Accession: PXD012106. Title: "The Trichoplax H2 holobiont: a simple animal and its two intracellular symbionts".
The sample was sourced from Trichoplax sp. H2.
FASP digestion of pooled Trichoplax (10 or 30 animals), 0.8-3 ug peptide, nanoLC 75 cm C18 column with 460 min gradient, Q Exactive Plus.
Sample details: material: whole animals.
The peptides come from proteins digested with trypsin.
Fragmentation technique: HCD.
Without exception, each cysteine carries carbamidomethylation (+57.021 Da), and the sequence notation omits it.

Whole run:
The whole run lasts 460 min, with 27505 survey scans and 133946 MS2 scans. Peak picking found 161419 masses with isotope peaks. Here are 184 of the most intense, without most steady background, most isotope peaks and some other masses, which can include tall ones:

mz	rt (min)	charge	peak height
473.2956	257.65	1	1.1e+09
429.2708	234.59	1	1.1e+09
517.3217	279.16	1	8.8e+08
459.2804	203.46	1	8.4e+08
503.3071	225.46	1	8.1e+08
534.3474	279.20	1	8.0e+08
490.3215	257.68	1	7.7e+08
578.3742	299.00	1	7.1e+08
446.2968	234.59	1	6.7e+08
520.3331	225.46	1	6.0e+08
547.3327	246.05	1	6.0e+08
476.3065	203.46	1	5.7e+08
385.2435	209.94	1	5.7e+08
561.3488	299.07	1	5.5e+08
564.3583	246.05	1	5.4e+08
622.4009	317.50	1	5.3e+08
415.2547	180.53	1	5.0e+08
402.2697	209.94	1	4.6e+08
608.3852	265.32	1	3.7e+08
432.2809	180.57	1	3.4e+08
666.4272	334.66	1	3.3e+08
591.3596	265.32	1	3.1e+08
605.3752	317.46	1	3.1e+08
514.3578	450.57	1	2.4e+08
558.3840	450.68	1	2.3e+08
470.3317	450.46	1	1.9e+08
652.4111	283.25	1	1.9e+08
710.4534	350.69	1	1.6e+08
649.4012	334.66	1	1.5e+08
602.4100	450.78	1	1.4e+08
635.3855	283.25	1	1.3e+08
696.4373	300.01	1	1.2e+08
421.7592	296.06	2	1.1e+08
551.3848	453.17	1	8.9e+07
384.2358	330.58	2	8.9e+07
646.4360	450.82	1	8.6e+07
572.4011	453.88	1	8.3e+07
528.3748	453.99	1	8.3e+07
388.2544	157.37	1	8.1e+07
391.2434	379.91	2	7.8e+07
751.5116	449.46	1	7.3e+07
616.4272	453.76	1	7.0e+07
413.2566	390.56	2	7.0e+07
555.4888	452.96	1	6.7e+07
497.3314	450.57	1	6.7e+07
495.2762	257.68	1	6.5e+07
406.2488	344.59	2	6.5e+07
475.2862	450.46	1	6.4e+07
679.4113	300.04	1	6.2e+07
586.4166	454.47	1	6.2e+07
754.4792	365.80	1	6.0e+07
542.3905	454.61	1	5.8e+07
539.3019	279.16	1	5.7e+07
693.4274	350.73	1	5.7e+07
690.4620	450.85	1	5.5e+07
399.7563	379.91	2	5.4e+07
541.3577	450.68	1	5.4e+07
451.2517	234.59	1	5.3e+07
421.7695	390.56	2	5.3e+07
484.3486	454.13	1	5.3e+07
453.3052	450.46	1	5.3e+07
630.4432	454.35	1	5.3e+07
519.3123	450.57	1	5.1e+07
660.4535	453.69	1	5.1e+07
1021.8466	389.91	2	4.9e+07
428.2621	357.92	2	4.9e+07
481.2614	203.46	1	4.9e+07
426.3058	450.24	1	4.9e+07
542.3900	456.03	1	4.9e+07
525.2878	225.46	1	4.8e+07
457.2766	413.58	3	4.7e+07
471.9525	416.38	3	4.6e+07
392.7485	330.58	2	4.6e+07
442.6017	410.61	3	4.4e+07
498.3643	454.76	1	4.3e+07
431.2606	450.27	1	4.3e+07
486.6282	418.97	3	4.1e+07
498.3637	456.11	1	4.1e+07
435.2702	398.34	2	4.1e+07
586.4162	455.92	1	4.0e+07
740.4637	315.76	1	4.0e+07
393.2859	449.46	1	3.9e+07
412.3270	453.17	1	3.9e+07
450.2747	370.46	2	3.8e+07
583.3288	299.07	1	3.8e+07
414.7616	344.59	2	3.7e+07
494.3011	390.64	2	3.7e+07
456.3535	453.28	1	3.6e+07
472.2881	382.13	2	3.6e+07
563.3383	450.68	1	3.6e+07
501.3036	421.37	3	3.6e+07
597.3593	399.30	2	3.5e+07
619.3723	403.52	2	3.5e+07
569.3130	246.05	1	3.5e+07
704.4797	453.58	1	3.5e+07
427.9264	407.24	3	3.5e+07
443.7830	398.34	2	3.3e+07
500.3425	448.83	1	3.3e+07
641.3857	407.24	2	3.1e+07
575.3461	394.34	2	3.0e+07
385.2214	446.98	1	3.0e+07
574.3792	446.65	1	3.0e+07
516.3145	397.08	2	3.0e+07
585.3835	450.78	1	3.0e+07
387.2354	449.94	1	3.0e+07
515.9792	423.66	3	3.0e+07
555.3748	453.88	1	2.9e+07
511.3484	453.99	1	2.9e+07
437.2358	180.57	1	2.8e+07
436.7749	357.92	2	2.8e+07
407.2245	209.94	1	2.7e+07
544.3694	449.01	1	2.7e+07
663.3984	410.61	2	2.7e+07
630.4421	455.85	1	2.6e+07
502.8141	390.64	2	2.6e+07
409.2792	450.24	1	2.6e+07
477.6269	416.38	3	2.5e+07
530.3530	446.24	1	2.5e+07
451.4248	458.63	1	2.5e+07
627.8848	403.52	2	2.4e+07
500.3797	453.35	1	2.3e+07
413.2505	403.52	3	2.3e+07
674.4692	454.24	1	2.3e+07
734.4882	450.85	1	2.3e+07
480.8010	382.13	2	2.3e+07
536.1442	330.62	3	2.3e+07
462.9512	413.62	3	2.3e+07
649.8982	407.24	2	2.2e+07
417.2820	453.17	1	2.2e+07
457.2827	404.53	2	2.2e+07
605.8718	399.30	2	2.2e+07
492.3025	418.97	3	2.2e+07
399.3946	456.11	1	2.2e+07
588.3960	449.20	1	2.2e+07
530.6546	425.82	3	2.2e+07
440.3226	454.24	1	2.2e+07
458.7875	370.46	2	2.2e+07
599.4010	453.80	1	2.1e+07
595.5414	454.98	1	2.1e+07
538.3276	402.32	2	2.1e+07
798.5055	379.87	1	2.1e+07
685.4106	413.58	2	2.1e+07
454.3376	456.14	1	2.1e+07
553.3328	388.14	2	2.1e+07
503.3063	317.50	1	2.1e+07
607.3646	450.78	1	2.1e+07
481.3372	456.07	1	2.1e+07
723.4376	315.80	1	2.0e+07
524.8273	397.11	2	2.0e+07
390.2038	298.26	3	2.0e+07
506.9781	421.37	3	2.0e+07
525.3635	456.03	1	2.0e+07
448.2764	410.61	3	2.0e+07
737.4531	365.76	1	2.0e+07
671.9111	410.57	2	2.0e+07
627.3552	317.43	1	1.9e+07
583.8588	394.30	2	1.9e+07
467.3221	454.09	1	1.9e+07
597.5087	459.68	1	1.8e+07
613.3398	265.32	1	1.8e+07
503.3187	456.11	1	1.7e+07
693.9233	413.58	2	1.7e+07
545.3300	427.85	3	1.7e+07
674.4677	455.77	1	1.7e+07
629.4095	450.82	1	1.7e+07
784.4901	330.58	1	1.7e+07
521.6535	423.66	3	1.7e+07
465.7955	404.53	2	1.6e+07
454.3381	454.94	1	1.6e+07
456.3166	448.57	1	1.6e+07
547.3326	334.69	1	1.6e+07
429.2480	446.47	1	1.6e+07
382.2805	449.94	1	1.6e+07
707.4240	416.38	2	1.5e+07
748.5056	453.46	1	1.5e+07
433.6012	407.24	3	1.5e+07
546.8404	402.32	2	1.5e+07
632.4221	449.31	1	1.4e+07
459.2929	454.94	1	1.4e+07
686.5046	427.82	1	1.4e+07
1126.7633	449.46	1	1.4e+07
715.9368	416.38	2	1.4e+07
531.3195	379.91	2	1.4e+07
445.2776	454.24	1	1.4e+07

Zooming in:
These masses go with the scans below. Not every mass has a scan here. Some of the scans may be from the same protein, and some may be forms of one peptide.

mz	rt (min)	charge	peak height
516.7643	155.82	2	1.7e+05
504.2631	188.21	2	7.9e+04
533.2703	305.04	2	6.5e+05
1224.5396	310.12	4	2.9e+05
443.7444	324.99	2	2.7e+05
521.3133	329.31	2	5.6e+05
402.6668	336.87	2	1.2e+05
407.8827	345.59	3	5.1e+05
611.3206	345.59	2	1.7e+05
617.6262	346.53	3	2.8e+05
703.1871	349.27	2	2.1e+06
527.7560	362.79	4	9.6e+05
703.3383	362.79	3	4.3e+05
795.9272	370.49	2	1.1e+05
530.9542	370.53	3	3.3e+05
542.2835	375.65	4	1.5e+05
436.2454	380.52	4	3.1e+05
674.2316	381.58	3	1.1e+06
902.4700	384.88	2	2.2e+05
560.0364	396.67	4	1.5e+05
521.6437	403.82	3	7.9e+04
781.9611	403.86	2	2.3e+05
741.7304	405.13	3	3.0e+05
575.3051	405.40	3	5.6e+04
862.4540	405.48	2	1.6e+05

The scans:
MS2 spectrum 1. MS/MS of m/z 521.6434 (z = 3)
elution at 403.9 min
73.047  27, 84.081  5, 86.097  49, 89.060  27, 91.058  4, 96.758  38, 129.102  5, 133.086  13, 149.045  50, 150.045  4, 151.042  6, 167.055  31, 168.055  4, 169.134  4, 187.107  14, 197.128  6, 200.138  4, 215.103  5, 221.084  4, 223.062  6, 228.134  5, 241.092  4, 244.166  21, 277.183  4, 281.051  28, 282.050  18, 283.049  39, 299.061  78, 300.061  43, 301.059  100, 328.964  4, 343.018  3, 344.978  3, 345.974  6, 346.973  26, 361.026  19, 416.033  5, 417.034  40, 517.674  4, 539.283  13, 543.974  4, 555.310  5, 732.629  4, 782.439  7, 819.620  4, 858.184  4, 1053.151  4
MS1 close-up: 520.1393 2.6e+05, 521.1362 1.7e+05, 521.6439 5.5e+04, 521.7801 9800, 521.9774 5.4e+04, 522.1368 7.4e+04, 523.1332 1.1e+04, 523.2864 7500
Plausible peptides:
1. DVINLLIPVINDPK [good]
Protein: 26S proteasome non-ATPase regulatory subunit 2 (TRIADDRAFT_36957, B3RL38, Trichoplax adhaerens)
Peak assignments: 84.08 (immonium K-NH3), 86.10 (immonium L/I), 129.10 (y1-H2O), 187.11 (a2), 215.10 (b2), 244.17 (y2), 555.31 (b5), 782.44 (y7)

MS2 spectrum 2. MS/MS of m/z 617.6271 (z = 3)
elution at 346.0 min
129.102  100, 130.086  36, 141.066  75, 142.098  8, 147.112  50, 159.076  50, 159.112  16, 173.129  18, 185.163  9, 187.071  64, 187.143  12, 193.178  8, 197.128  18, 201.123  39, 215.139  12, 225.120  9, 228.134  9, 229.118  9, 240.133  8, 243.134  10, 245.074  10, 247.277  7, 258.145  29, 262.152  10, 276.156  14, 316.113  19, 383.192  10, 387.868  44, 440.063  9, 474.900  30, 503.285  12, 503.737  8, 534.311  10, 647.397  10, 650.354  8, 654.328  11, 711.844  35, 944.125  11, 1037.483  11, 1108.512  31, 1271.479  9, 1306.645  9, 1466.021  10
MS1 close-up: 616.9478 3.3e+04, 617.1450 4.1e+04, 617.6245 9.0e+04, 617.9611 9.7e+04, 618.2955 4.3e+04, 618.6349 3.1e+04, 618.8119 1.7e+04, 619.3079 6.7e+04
Plausible peptides:
1. ADEIDAKAEEEFNIEK [firm]
Protein: V-type proton ATPase subunit E (TRIADDRAFT_63784, B3RT30, Trichoplax adhaerens)
Peak assignments: 129.10 (y1-H2O), 130.09 (y1-NH3), 147.11 (y1), 159.08 (a2), 187.07 (b2), 201.12 (internal ID-CO), 215.14 (internal EI-CO), 228.13 (internal NI), 229.12 (internal ID), 243.13 (internal EI), 258.15 (y2-H2O), 276.16 (y2), 316.11 (b3), 503.29 (y4), 650.35 (y5), 654.33 (y11++), 711.84 (y12++), 1037.48 (y8), 1108.51 (y9)

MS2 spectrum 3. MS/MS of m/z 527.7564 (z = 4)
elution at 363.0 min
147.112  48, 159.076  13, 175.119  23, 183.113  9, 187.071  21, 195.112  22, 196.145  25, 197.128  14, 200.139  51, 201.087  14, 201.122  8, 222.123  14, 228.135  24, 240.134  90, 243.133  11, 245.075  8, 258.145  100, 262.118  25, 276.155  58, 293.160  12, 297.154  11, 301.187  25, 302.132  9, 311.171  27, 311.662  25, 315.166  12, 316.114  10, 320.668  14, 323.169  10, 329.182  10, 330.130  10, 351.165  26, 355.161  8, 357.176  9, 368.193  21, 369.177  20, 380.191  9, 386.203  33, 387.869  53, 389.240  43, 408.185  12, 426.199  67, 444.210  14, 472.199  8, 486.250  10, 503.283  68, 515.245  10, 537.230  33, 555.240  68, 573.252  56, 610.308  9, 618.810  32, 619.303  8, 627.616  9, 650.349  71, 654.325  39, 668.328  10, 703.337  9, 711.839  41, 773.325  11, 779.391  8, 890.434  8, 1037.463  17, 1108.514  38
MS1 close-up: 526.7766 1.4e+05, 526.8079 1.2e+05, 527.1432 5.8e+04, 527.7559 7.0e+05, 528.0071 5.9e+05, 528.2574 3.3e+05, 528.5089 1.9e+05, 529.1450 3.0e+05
Relative to scan 2, this peptide measures about 257.14 Da heavier. The peaks in common include that scan's y1, y2, y4, y5, y9, y11++ and y12++. Shifted by that mass: scan 2's b2 to 444.21 (b4 here), b3 to 573.25 (b5 here).
Plausible peptides:
1. EKADEIDAKAEEEFNIEK [firm]
Protein: V-type proton ATPase subunit E (TRIADDRAFT_63784, B3RT30, Trichoplax adhaerens)
Peak assignments: 147.11 (y1), 159.08 (internal AD-CO), 187.07 (internal AD), 200.14 (internal KA), 201.09 (internal AE), 228.14 (internal NI), 240.13 (b2-H2O), 243.13 (internal EI), 245.08 (internal DE), 258.15 (b2), 262.12 (internal FN), 276.16 (y2), 301.19 (a3), 311.17 (b3-H2O), 315.17 (internal KAD), 316.11 (internal ADE), 329.18 (b3), 330.13 (internal AEE), 357.18 (internal NIE), 386.20 (internal DAKA), 389.24 (y3), 426.20 (b4-H2O), 444.21 (b4), 486.25 (y4-NH3), 503.28 (y4), 555.24 (b5-H2O), 573.25 (b5), 618.81 (y10++), 650.35 (y5), 654.33 (y11++), 668.33 (b6-H2O), 703.34 (y12-NH3++), 711.84 (y12++), 779.39 (y6), 1108.51 (y9)

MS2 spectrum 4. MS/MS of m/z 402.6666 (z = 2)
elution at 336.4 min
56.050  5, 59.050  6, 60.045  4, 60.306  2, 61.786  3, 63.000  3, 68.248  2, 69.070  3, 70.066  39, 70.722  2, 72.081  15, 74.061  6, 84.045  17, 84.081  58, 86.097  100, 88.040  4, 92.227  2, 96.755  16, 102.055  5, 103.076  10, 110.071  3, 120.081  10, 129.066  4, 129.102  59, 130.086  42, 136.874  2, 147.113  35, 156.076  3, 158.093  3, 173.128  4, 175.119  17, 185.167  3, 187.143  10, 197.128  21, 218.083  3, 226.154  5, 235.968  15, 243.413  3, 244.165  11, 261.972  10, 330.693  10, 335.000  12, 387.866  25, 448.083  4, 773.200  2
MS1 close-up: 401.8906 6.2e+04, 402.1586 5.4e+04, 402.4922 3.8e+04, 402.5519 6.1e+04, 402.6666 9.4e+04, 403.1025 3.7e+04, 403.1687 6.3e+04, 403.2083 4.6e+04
Plausible peptides: not identified

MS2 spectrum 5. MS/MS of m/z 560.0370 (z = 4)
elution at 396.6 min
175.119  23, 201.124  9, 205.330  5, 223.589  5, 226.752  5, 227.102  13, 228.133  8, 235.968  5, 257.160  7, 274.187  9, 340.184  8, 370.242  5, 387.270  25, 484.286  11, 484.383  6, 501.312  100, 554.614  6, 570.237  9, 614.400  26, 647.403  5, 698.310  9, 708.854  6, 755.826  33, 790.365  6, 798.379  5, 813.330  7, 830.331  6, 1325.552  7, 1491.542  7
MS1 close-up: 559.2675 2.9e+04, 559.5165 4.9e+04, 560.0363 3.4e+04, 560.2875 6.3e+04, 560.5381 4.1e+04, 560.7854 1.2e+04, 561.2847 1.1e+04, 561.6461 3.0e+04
Plausible peptides:
1. VSNHEDMKPEIDDLLNLVR [good]
Protein: 26S proteasome non-ATPase regulatory subunit 2 (TRIADDRAFT_36957, B3RL38, Trichoplax adhaerens)
Peak assignments: 175.12 (y1), 227.10 (internal PE), 228.13 (internal LN), 257.16 (y2-NH3), 274.19 (y2), 340.18 (internal PEI), 370.24 (y3-NH3), 387.27 (y3), 484.29 (y4-NH3), 501.31 (y4), 570.24 (internal PEIDD), 614.40 (y5), 698.31 (b12++), 755.83 (b13++)

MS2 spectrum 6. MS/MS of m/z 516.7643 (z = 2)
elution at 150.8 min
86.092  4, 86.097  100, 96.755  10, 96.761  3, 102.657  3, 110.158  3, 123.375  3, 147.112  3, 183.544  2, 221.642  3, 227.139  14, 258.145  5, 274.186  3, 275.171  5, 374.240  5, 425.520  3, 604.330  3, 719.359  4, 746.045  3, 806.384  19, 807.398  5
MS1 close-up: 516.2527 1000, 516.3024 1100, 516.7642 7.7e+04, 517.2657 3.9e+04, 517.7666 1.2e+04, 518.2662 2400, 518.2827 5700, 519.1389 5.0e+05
Plausible peptides:
1. [Acetyl]-ALSDTEVQK [firm]
Protein: V-type proton ATPase subunit E (TRIADDRAFT_63784, B3RT30, Trichoplax adhaerens)
Peak assignments: 86.10 (immonium L/I), 147.11 (y1), 227.14 (b2), 258.15 (y2-NH3), 275.17 (y2), 374.24 (y3), 604.33 (y5), 719.36 (y6), 806.38 (y7)

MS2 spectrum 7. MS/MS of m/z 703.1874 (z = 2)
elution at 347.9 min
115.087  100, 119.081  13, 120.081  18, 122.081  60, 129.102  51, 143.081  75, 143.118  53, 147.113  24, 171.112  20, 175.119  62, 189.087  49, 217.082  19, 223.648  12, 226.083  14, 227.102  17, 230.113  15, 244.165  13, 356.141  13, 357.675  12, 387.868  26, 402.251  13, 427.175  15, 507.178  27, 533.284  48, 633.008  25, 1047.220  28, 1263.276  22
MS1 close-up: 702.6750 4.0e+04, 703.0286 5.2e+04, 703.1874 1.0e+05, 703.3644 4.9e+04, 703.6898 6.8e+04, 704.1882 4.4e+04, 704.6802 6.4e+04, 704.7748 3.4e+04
Plausible peptides: no confident match

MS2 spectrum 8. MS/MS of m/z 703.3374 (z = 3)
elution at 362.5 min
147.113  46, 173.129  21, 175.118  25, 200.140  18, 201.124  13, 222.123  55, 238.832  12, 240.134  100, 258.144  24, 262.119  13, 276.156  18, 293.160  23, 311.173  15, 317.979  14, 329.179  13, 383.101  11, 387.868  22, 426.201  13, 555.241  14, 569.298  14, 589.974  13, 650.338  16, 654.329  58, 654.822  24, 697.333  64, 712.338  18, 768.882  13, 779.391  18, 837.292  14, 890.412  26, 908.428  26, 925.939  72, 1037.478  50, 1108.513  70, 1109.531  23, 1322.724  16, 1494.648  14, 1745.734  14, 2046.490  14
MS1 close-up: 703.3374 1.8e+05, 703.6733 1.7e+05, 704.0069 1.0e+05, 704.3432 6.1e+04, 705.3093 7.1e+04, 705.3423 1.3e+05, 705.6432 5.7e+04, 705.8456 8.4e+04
Same neutral mass as scan 3, in a different charge state. Shared peaks include scan 3's b2, b3, y1, y2, y5, y6, y9 and y11++.
Plausible peptides:
1. EKADEIDAKAEEEFNIEK [firm]
Protein: V-type proton ATPase subunit E (TRIADDRAFT_63784, B3RT30, Trichoplax adhaerens)
Peak assignments: 147.11 (y1), 200.14 (internal KA), 240.13 (b2-H2O), 258.14 (b2), 262.12 (internal FN), 276.16 (y2), 311.17 (b3-H2O), 329.18 (b3), 426.20 (b4-H2O), 555.24 (b5-H2O), 650.34 (y5), 654.33 (y11++), 697.33 (precursor-H2O+++), 779.39 (y6), 890.41 (y15++), 908.43 (y7), 925.94 (y16++), 1037.48 (y8), 1108.51 (y9)

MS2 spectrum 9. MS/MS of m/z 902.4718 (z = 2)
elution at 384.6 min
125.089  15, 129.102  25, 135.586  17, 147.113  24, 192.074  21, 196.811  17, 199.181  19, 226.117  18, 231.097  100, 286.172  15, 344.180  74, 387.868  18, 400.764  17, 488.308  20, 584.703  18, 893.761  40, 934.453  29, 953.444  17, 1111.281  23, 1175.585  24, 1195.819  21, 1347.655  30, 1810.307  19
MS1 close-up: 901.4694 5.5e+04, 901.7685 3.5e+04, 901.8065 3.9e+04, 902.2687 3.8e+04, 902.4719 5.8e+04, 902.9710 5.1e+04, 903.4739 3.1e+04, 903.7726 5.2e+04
Plausible peptides:
1. TELLTALQSEESDLVR [good]
Protein: TOG domain-containing protein (TRIADDRAFT_51271, B3RI53, Trichoplax adhaerens)
Peak assignments: 231.10 (b2), 344.18 (b3), 1175.59 (y10)

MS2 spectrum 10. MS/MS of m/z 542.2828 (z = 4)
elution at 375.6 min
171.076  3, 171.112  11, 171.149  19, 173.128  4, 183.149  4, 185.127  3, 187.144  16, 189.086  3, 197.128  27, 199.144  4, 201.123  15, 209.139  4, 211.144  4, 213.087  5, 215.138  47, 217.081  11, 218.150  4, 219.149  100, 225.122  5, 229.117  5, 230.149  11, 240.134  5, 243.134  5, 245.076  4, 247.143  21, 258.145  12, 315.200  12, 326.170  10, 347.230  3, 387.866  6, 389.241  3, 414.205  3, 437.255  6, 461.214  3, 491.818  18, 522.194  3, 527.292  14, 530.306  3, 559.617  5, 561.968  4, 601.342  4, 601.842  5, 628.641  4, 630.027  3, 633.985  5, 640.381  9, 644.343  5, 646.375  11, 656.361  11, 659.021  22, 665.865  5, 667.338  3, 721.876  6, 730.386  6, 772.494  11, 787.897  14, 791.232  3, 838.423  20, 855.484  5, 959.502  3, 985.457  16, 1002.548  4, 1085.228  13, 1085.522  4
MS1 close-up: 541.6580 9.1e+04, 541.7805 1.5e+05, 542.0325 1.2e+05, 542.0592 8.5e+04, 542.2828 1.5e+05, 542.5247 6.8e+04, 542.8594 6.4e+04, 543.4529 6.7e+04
Plausible peptides:
1. FVELTDEEAKEVQEKIEK at M+2 [firm]
Protein: Nuclear migration protein nudC (TRIADDRAFT_37765, B3RWQ1, Trichoplax adhaerens)
Peak assignments: 219.15 (a2), 247.14 (b2), 258.15 (y2-H2O), 389.24 (y3), 437.26 (y7++), 601.34 (y10++), 601.84 (y10++ M+1), 646.38 (y5), 665.87 (y11++), 721.88 (y12-NH3++), 730.39 (y12++), 787.90 (y13++), 838.42 (y14++), 855.48 (y7-H2O), 1002.55 (y8)

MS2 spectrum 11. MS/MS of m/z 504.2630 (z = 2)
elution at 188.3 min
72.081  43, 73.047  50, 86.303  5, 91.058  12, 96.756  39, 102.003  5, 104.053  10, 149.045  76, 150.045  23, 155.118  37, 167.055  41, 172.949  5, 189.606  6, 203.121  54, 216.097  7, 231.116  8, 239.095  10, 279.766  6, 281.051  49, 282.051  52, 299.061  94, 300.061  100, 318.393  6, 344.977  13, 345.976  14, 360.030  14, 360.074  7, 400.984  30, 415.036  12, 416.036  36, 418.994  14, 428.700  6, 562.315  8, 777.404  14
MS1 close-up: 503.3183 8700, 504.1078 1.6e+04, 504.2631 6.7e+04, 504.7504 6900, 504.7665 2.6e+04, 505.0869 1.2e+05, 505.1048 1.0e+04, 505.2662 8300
Plausible peptides:
1. VMSQTQVSK [good]
Protein: Glutathione reductase (TRIADDRAFT_52087, B3RLQ8, Trichoplax adhaerens)
Peak assignments: 72.08 (immonium V), 104.05 (immonium M), 203.12 (a2), 231.12 (b2), 562.32 (y5), 777.40 (y7)

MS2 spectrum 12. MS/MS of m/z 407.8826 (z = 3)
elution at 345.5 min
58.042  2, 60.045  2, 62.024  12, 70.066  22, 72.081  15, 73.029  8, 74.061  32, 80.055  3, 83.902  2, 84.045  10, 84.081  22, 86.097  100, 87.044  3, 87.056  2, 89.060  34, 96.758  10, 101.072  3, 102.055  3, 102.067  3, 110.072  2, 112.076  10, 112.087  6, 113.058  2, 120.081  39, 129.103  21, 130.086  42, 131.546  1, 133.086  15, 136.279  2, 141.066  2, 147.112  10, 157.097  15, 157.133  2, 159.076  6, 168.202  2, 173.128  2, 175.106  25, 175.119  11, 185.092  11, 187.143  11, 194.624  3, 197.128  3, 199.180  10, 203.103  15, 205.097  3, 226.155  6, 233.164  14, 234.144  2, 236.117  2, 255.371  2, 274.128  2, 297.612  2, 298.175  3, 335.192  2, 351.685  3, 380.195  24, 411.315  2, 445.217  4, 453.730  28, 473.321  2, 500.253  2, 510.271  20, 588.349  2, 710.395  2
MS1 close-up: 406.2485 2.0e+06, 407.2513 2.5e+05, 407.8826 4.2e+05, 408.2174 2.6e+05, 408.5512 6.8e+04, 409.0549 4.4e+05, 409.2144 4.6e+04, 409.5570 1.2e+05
Plausible peptides:
1. TTLFGANEGRR [firm]
Protein: V-type proton ATPase subunit E (TRIADDRAFT_63784, B3RT30, Trichoplax adhaerens)
Peak assignments: 74.06 (a1), 84.05 (immonium E-H2O), 86.10 (immonium L/I), 87.06 (immonium N), 102.06 (immonium E), 112.09 (immonium R-NH3), 120.08 (immonium F), 175.11 (a2), 175.12 (y1), 185.09 (b2-H2O), 194.62 (y3++), 203.10 (b2), 205.10 (internal FG), 298.18 (b3-H2O), 351.69 (y6++), 380.20 (y7++), 445.22 (y8-NH3++), 453.73 (y8++), 500.25 (y4-NH3), 510.27 (y9++)

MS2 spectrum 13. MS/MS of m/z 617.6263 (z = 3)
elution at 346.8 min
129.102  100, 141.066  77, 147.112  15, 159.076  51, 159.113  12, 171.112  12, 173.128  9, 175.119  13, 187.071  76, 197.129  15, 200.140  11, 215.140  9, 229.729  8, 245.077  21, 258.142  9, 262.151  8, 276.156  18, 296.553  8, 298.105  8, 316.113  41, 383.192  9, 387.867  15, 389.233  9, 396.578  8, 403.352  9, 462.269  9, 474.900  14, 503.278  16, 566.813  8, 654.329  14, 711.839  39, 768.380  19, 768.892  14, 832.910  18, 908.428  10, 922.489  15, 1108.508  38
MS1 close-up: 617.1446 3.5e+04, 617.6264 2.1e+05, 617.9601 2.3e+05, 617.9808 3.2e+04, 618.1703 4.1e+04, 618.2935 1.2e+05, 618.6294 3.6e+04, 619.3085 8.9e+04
The same precursor as scan 2. The peaks in common include that scan's b2, b3, y1, y2, y4, y9, y11++ and y12++.
Plausible peptides:
1. ADEIDAKAEEEFNIEK [firm]
Protein: V-type proton ATPase subunit E (TRIADDRAFT_63784, B3RT30, Trichoplax adhaerens)
Peak assignments: 129.10 (y1-H2O), 147.11 (y1), 159.08 (a2), 187.07 (b2), 200.14 (internal AK), 245.08 (internal DE), 258.14 (y2-H2O), 276.16 (y2), 298.11 (b3-H2O), 316.11 (b3), 389.23 (y3), 503.28 (y4), 654.33 (y11++), 711.84 (y12++), 768.38 (y13++), 832.91 (y14++), 908.43 (y7), 1108.51 (y9)

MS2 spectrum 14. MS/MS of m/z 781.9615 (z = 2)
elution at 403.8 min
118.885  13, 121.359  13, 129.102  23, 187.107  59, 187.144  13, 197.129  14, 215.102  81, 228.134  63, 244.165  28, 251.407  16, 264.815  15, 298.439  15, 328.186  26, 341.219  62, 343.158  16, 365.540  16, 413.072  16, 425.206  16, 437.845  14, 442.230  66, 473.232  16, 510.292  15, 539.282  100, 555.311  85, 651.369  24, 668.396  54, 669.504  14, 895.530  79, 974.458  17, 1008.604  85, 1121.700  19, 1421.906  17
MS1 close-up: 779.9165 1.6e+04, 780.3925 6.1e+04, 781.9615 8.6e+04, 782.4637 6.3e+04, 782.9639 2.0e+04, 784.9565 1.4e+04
Same neutral mass as scan 1, in a different charge state and at about the same time. The peaks in common include scan 1's b2, b5 and y2.
Plausible peptides:
1. DVINLLIPVINDPK [firm]
Protein: 26S proteasome non-ATPase regulatory subunit 2 (TRIADDRAFT_36957, B3RL38, Trichoplax adhaerens)
Peak assignments: 129.10 (y1-H2O), 187.11 (a2), 197.13 (internal PV), 215.10 (b2), 228.13 (internal IN), 244.17 (y2), 328.19 (b3), 341.22 (internal INL), 343.16 (internal IND), 425.21 (b4-NH3), 442.23 (b4), 473.23 (y4), 539.28 (internal PVIND), 555.31 (b5), 651.37 (b6-NH3), 668.40 (b6), 895.53 (y8), 1008.60 (y9), 1121.70 (y10)

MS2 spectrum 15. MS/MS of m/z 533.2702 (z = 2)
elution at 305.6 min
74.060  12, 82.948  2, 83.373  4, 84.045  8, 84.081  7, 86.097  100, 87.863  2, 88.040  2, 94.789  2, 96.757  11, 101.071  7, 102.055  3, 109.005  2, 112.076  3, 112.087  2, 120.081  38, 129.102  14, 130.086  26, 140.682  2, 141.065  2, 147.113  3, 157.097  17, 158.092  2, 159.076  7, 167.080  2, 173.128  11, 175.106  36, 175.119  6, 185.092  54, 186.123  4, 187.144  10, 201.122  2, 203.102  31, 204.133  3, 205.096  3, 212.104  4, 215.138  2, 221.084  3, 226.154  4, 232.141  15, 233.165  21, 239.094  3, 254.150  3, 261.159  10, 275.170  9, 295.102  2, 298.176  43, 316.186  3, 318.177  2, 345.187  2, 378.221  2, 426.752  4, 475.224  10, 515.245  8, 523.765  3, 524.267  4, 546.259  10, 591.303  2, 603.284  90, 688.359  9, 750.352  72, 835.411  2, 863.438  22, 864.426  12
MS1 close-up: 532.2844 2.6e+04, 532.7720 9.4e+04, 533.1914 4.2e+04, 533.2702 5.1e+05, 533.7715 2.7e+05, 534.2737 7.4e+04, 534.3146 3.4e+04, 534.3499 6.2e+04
Plausible peptides:
1. TTLFGANEGR [firm]
Protein: V-type proton ATPase subunit E (TRIADDRAFT_63784, B3RT30, Trichoplax adhaerens)
Peak assignments: 74.06 (a1), 84.05 (immonium E-H2O), 86.10 (immonium L/I), 102.06 (immonium E), 112.09 (immonium R-NH3), 120.08 (immonium F), 158.09 (y1-NH3), 175.11 (a2), 175.12 (y1), 185.09 (b2-H2O), 187.14 (internal TL-CO), 203.10 (b2), 205.10 (internal FG), 215.14 (internal TL), 232.14 (y2), 233.17 (internal LF-CO), 261.16 (internal LF), 298.18 (b3-H2O), 316.19 (b3), 475.22 (y4), 524.27 (precursor-H2O++), 546.26 (y5), 603.28 (y6), 750.35 (y7), 863.44 (y8)

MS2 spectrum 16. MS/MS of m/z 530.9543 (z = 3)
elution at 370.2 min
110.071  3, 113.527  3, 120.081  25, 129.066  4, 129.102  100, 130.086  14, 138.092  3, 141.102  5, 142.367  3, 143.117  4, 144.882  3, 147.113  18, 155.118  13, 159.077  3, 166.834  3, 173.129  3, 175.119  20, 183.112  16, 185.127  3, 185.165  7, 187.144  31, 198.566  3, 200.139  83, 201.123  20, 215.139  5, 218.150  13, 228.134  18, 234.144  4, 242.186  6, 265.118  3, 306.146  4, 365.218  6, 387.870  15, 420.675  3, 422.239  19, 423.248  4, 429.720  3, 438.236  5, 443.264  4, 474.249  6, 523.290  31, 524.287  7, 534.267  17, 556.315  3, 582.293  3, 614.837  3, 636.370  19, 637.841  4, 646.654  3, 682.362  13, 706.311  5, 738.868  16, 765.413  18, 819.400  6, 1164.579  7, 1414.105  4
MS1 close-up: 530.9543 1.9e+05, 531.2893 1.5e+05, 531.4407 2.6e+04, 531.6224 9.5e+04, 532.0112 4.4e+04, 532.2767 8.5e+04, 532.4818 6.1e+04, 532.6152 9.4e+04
Plausible peptides:
1. NLAKDGVQEITGFAK [firm]
Protein: Glutathione reductase (TRIADDRAFT_52087, B3RLQ8, Trichoplax adhaerens)
Peak assignments: 120.08 (immonium F), 129.10 (y1-H2O), 130.09 (y1-NH3), 147.11 (y1), 159.08 (internal TG), 183.11 (y3++), 185.13 (internal LA), 187.14 (internal IT-CO), 200.14 (a2), 201.12 (y2-NH3), 215.14 (internal IT), 218.15 (y2), 228.13 (b2), 306.15 (internal TGF), 365.22 (y3), 422.24 (y4), 438.24 (y8-H2O++), 523.29 (y5), 524.29 (b5-H2O), 582.29 (b6-NH3), 636.37 (y6), 637.84 (y12-H2O++), 682.36 (y13++), 765.41 (y7), 1164.58 (y11)

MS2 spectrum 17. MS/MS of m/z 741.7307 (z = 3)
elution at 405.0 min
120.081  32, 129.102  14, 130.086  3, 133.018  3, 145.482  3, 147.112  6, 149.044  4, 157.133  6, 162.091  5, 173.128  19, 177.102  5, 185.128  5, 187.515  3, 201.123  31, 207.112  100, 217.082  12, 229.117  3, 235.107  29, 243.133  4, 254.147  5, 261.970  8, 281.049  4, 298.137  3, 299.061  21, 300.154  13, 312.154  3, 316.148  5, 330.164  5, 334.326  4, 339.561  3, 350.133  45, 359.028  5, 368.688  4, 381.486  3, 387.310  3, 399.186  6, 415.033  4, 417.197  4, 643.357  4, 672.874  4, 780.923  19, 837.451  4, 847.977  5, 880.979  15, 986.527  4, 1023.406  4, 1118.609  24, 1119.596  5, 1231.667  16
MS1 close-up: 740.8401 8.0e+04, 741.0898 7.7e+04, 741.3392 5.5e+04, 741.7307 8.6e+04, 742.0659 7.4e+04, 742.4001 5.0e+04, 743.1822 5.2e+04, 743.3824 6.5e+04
Plausible peptides:
1. SFDISLSEIITEELKNTGVK [good]
Protein: Glutathione reductase (TRIADDRAFT_52087, B3RLQ8, Trichoplax adhaerens)
Peak assignments: 120.08 (immonium F), 129.10 (y1-H2O), 130.09 (y1-NH3), 147.11 (y1), 173.13 (internal IS-CO), 201.12 (internal IS), 207.11 (a2), 217.08 (internal SE), 229.12 (internal DI), 235.11 (b2), 243.13 (internal EI), 298.14 (internal DIS-H2O), 312.15 (internal LSE-H2O), 316.15 (internal DIS), 330.16 (internal LSE), 350.13 (b3), 417.20 (internal SLSE), 780.92 (y14++), 880.98 (y16++), 986.53 (y18-NH3++), 1118.61 (y10), 1231.67 (y11)

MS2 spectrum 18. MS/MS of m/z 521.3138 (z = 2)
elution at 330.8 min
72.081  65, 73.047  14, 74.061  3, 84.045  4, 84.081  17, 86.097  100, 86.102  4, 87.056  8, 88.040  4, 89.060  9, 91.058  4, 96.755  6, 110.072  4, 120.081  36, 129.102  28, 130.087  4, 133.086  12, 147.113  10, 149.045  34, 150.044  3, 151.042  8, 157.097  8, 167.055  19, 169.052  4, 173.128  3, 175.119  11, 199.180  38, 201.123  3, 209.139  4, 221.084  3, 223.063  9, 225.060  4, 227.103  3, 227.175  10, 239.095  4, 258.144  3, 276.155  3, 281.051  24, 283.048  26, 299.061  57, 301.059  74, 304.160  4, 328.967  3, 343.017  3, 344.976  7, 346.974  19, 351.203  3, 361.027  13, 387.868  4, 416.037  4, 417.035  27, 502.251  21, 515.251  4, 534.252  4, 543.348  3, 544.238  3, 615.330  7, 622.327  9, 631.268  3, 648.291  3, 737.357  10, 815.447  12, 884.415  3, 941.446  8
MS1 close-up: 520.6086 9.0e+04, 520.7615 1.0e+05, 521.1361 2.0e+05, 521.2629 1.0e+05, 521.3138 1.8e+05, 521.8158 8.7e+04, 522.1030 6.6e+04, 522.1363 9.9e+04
Plausible peptides:
1. LITVLPEEK [firm]
Protein: Glutathione reductase (TRIADDRAFT_52087, B3RLQ8, Trichoplax adhaerens)
Peak assignments: 72.08 (immonium V), 74.06 (immonium T), 84.05 (immonium E-H2O), 84.08 (immonium K-NH3), 86.10 (immonium L/I), 129.10 (y1-H2O), 130.09 (y1-NH3), 147.11 (y1), 199.18 (a2), 227.18 (b2), 258.14 (y2-H2O), 276.16 (y2), 502.25 (y4), 615.33 (y5), 815.45 (y7)

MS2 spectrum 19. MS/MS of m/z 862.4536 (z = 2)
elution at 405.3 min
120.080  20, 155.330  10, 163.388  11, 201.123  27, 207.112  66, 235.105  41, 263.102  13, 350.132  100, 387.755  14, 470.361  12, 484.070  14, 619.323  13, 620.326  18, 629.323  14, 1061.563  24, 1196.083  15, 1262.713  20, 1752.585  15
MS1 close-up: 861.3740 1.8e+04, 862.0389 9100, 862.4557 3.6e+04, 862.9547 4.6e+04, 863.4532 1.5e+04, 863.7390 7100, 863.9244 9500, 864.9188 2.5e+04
Relative to scan 17, the neutral mass is about 499.28 Da lighter. Recurring here: that scan's b2 and b3. Shifted by that mass: that scan's y10 to 619.32 (y5 here).
Plausible peptides:
1. SFDISLSEIITEELK [good]
Protein: Glutathione reductase (TRIADDRAFT_52087, B3RLQ8, Trichoplax adhaerens)
Peak assignments: 120.08 (immonium F), 201.12 (internal IS), 207.11 (a2), 235.11 (b2), 263.10 (internal FD), 350.13 (b3), 619.32 (y5), 1061.56 (y9)

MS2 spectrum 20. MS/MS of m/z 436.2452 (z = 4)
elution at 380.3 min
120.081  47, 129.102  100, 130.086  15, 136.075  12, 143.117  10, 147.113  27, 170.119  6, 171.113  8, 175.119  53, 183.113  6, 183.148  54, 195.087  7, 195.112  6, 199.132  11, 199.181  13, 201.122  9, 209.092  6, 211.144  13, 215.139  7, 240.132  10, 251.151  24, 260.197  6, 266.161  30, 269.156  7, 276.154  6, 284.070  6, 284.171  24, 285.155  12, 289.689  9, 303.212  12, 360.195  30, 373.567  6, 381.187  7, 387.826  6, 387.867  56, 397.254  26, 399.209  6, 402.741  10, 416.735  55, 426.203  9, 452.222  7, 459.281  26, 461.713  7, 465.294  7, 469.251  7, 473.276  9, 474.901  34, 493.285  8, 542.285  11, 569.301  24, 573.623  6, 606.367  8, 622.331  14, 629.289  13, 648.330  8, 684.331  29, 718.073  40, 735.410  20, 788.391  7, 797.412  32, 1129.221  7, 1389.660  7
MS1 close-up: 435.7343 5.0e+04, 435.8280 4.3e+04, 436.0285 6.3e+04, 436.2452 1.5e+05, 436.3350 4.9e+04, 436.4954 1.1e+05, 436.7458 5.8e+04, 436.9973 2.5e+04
Plausible peptides:
1. IGLKGHEPIIDGDLHK [firm]
Protein: Nuclear migration protein nudC (TRIADDRAFT_37765, B3RWQ1, Trichoplax adhaerens)
Peak assignments: 129.10 (y1-H2O), 130.09 (y1-NH3), 143.12 (a2), 147.11 (y1), 171.11 (b2), 199.13 (y3++), 266.16 (y2-H2O), 276.15 (y5-H2O++), 284.17 (y2), 285.16 (y5++), 397.25 (y3), 399.21 (y7++), 416.74 (b8++), 452.22 (internal KGHE), 473.28 (b9++), 569.30 (y5), 606.37 (b6), 684.33 (y6), 735.41 (b7), 797.41 (y7)

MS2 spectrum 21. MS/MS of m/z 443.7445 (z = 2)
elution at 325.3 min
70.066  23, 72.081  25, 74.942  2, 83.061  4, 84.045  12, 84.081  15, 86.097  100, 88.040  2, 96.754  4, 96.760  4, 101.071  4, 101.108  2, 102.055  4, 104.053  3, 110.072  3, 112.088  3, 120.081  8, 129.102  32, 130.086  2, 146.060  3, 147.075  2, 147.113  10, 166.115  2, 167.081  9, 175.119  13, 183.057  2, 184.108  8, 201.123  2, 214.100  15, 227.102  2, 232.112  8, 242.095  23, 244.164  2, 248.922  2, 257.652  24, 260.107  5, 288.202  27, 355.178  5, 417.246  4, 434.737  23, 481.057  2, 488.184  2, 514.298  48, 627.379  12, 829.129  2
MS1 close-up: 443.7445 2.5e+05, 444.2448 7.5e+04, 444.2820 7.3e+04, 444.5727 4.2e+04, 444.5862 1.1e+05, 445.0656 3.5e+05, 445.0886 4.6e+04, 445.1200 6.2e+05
Plausible peptides:
1. QMLPEIR [firm]
Protein: V-type proton ATPase subunit E (TRIADDRAFT_63784, B3RT30, Trichoplax adhaerens)
Peak assignments: 70.07 (immonium P), 84.05 (immonium E-H2O), 86.10 (immonium L/I), 101.07 (a1), 102.06 (immonium E), 104.05 (immonium M), 112.09 (immonium R-NH3), 175.12 (y1), 227.10 (internal PE), 232.11 (a2), 242.10 (b2-H2O), 257.65 (y4++), 260.11 (b2), 288.20 (y2), 355.18 (b3-H2O), 417.25 (y3), 434.74 (precursor-H2O++), 514.30 (y4), 627.38 (y5)

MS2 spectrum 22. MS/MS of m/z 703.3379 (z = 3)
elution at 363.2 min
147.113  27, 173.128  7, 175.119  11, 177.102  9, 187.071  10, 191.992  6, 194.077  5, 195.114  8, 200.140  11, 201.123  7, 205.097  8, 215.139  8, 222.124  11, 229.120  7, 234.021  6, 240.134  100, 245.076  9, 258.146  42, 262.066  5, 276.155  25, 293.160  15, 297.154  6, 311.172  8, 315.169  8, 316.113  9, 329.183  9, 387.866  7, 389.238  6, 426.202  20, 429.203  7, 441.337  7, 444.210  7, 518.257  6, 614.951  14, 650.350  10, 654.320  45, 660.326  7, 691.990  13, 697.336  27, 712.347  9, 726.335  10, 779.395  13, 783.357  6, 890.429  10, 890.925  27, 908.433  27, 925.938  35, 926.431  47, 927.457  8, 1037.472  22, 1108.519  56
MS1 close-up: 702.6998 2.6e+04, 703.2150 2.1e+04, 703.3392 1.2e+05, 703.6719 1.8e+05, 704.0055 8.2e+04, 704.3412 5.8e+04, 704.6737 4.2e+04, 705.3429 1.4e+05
Same precursor as scan 8. Shared peaks include that scan's y5, y6, y7, y8, y9, y11++, y15++ and y16++.
Plausible peptides:
1. EKADEIDAKAEEEFNIEK [firm]
Protein: V-type proton ATPase subunit E (TRIADDRAFT_63784, B3RT30, Trichoplax adhaerens)
Peak assignments: 147.11 (y1), 187.07 (internal AD), 200.14 (internal KA), 201.12 (internal ID-CO), 229.12 (internal ID), 240.13 (b2-H2O), 245.08 (internal DE), 258.15 (b2), 276.16 (y2), 311.17 (b3-H2O), 315.17 (internal KAD), 316.11 (internal ADE), 329.18 (b3), 389.24 (y3), 426.20 (b4-H2O), 444.21 (b4), 650.35 (y5), 654.32 (y11++), 660.33 (y17+++), 697.34 (precursor-H2O+++), 779.40 (y6), 783.36 (b7-H2O), 890.43 (y15++), 908.43 (y7), 925.94 (y16++), 1037.47 (y8), 1108.52 (y9)

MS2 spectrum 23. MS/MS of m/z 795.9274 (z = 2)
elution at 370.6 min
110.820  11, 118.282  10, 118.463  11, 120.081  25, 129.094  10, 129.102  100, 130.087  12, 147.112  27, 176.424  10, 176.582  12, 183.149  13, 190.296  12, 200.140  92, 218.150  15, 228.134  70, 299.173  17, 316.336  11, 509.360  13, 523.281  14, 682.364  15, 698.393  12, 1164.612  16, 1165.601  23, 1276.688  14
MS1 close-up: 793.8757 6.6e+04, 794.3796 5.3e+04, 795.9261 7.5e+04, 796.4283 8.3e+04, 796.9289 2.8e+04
Same neutral mass as scan 16, in a different charge state and at about the same time. Shared peaks include that scan's b2, y1, y2, y5 and y13++.
Plausible peptides:
1. NLAKDGVQEITGFAK [firm]
Protein: Glutathione reductase (TRIADDRAFT_52087, B3RLQ8, Trichoplax adhaerens)
Peak assignments: 120.08 (immonium F), 129.10 (y1-H2O), 130.09 (y1-NH3), 147.11 (y1), 200.14 (a2), 218.15 (y2), 228.13 (b2), 299.17 (b3), 523.28 (y5), 682.36 (y13++), 698.39 (b7), 1164.61 (y11)

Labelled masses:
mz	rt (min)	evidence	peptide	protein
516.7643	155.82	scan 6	[Acetyl]-ALSDTEVQK	V-type proton ATPase subunit E (B3RT30)
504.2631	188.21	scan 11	VMSQTQVSK	Glutathione reductase (B3RLQ8)
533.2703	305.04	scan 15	TTLFGANEGR	V-type proton ATPase subunit E (B3RT30)
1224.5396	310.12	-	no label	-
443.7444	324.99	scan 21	QMLPEIR	V-type proton ATPase subunit E (B3RT30)
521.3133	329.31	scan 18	LITVLPEEK	Glutathione reductase (B3RLQ8)
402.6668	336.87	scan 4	no label	-
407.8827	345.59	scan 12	TTLFGANEGRR	V-type proton ATPase subunit E (B3RT30)
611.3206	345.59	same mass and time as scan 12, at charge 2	TTLFGANEGRR	V-type proton ATPase subunit E (B3RT30)
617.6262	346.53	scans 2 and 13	ADEIDAKAEEEFNIEK	V-type proton ATPase subunit E (B3RT30)
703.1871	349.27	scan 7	no label	-
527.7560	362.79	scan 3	EKADEIDAKAEEEFNIEK	V-type proton ATPase subunit E (B3RT30)
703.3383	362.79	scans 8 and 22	EKADEIDAKAEEEFNIEK	V-type proton ATPase subunit E (B3RT30)
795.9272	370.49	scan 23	NLAKDGVQEITGFAK	Glutathione reductase (B3RLQ8)
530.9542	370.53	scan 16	NLAKDGVQEITGFAK	Glutathione reductase (B3RLQ8)
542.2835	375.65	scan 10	FVELTDEEAKEVQEKIEK at M+2	Nuclear migration protein nudC (B3RWQ1)
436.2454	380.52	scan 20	IGLKGHEPIIDGDLHK	Nuclear migration protein nudC (B3RWQ1)
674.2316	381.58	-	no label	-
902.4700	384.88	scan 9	TELLTALQSEESDLVR	TOG domain-containing protein (B3RI53)
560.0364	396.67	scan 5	VSNHEDMKPEIDDLLNLVR	26S proteasome non-ATPase regulatory subunit 2 (B3RL38)
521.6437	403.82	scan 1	DVINLLIPVINDPK	26S proteasome non-ATPase regulatory subunit 2 (B3RL38)
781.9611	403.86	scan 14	DVINLLIPVINDPK	26S proteasome non-ATPase regulatory subunit 2 (B3RL38)
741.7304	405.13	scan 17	SFDISLSEIITEELKNTGVK	Glutathione reductase (B3RLQ8)
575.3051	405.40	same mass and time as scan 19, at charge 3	SFDISLSEIITEELK	Glutathione reductase (B3RLQ8)
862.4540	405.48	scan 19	SFDISLSEIITEELK	Glutathione reductase (B3RLQ8)

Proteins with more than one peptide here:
- Scans 1, 5 and 14: 2 peptides of 26S proteasome non-ATPase regulatory subunit 2 (TRIADDRAFT_36957, B3RL38, Trichoplax adhaerens). These scans cover residues 117-135 and 440-453 of its 852 residues.
- Scans 2, 3, 6, 8, 12, 13, 15, 21 and 22: 6 peptides of V-type proton ATPase subunit E (TRIADDRAFT_63784, B3RT30, Trichoplax adhaerens). These scans cover residues 2-10, 25-42 and 206-223 of its 226 residues.
- Scans 10 and 20: 2 peptides of Nuclear migration protein nudC (TRIADDRAFT_37765, B3RWQ1, Trichoplax adhaerens). These scans cover residues 102-119 and 199-214 of its 321 residues.
- Scans 11, 16, 17, 18, 19 and 23: 5 peptides of Glutathione reductase (TRIADDRAFT_52087, B3RLQ8, Trichoplax adhaerens). These scans cover residues 105-119, 208-236 and 400-408 of its 457 residues.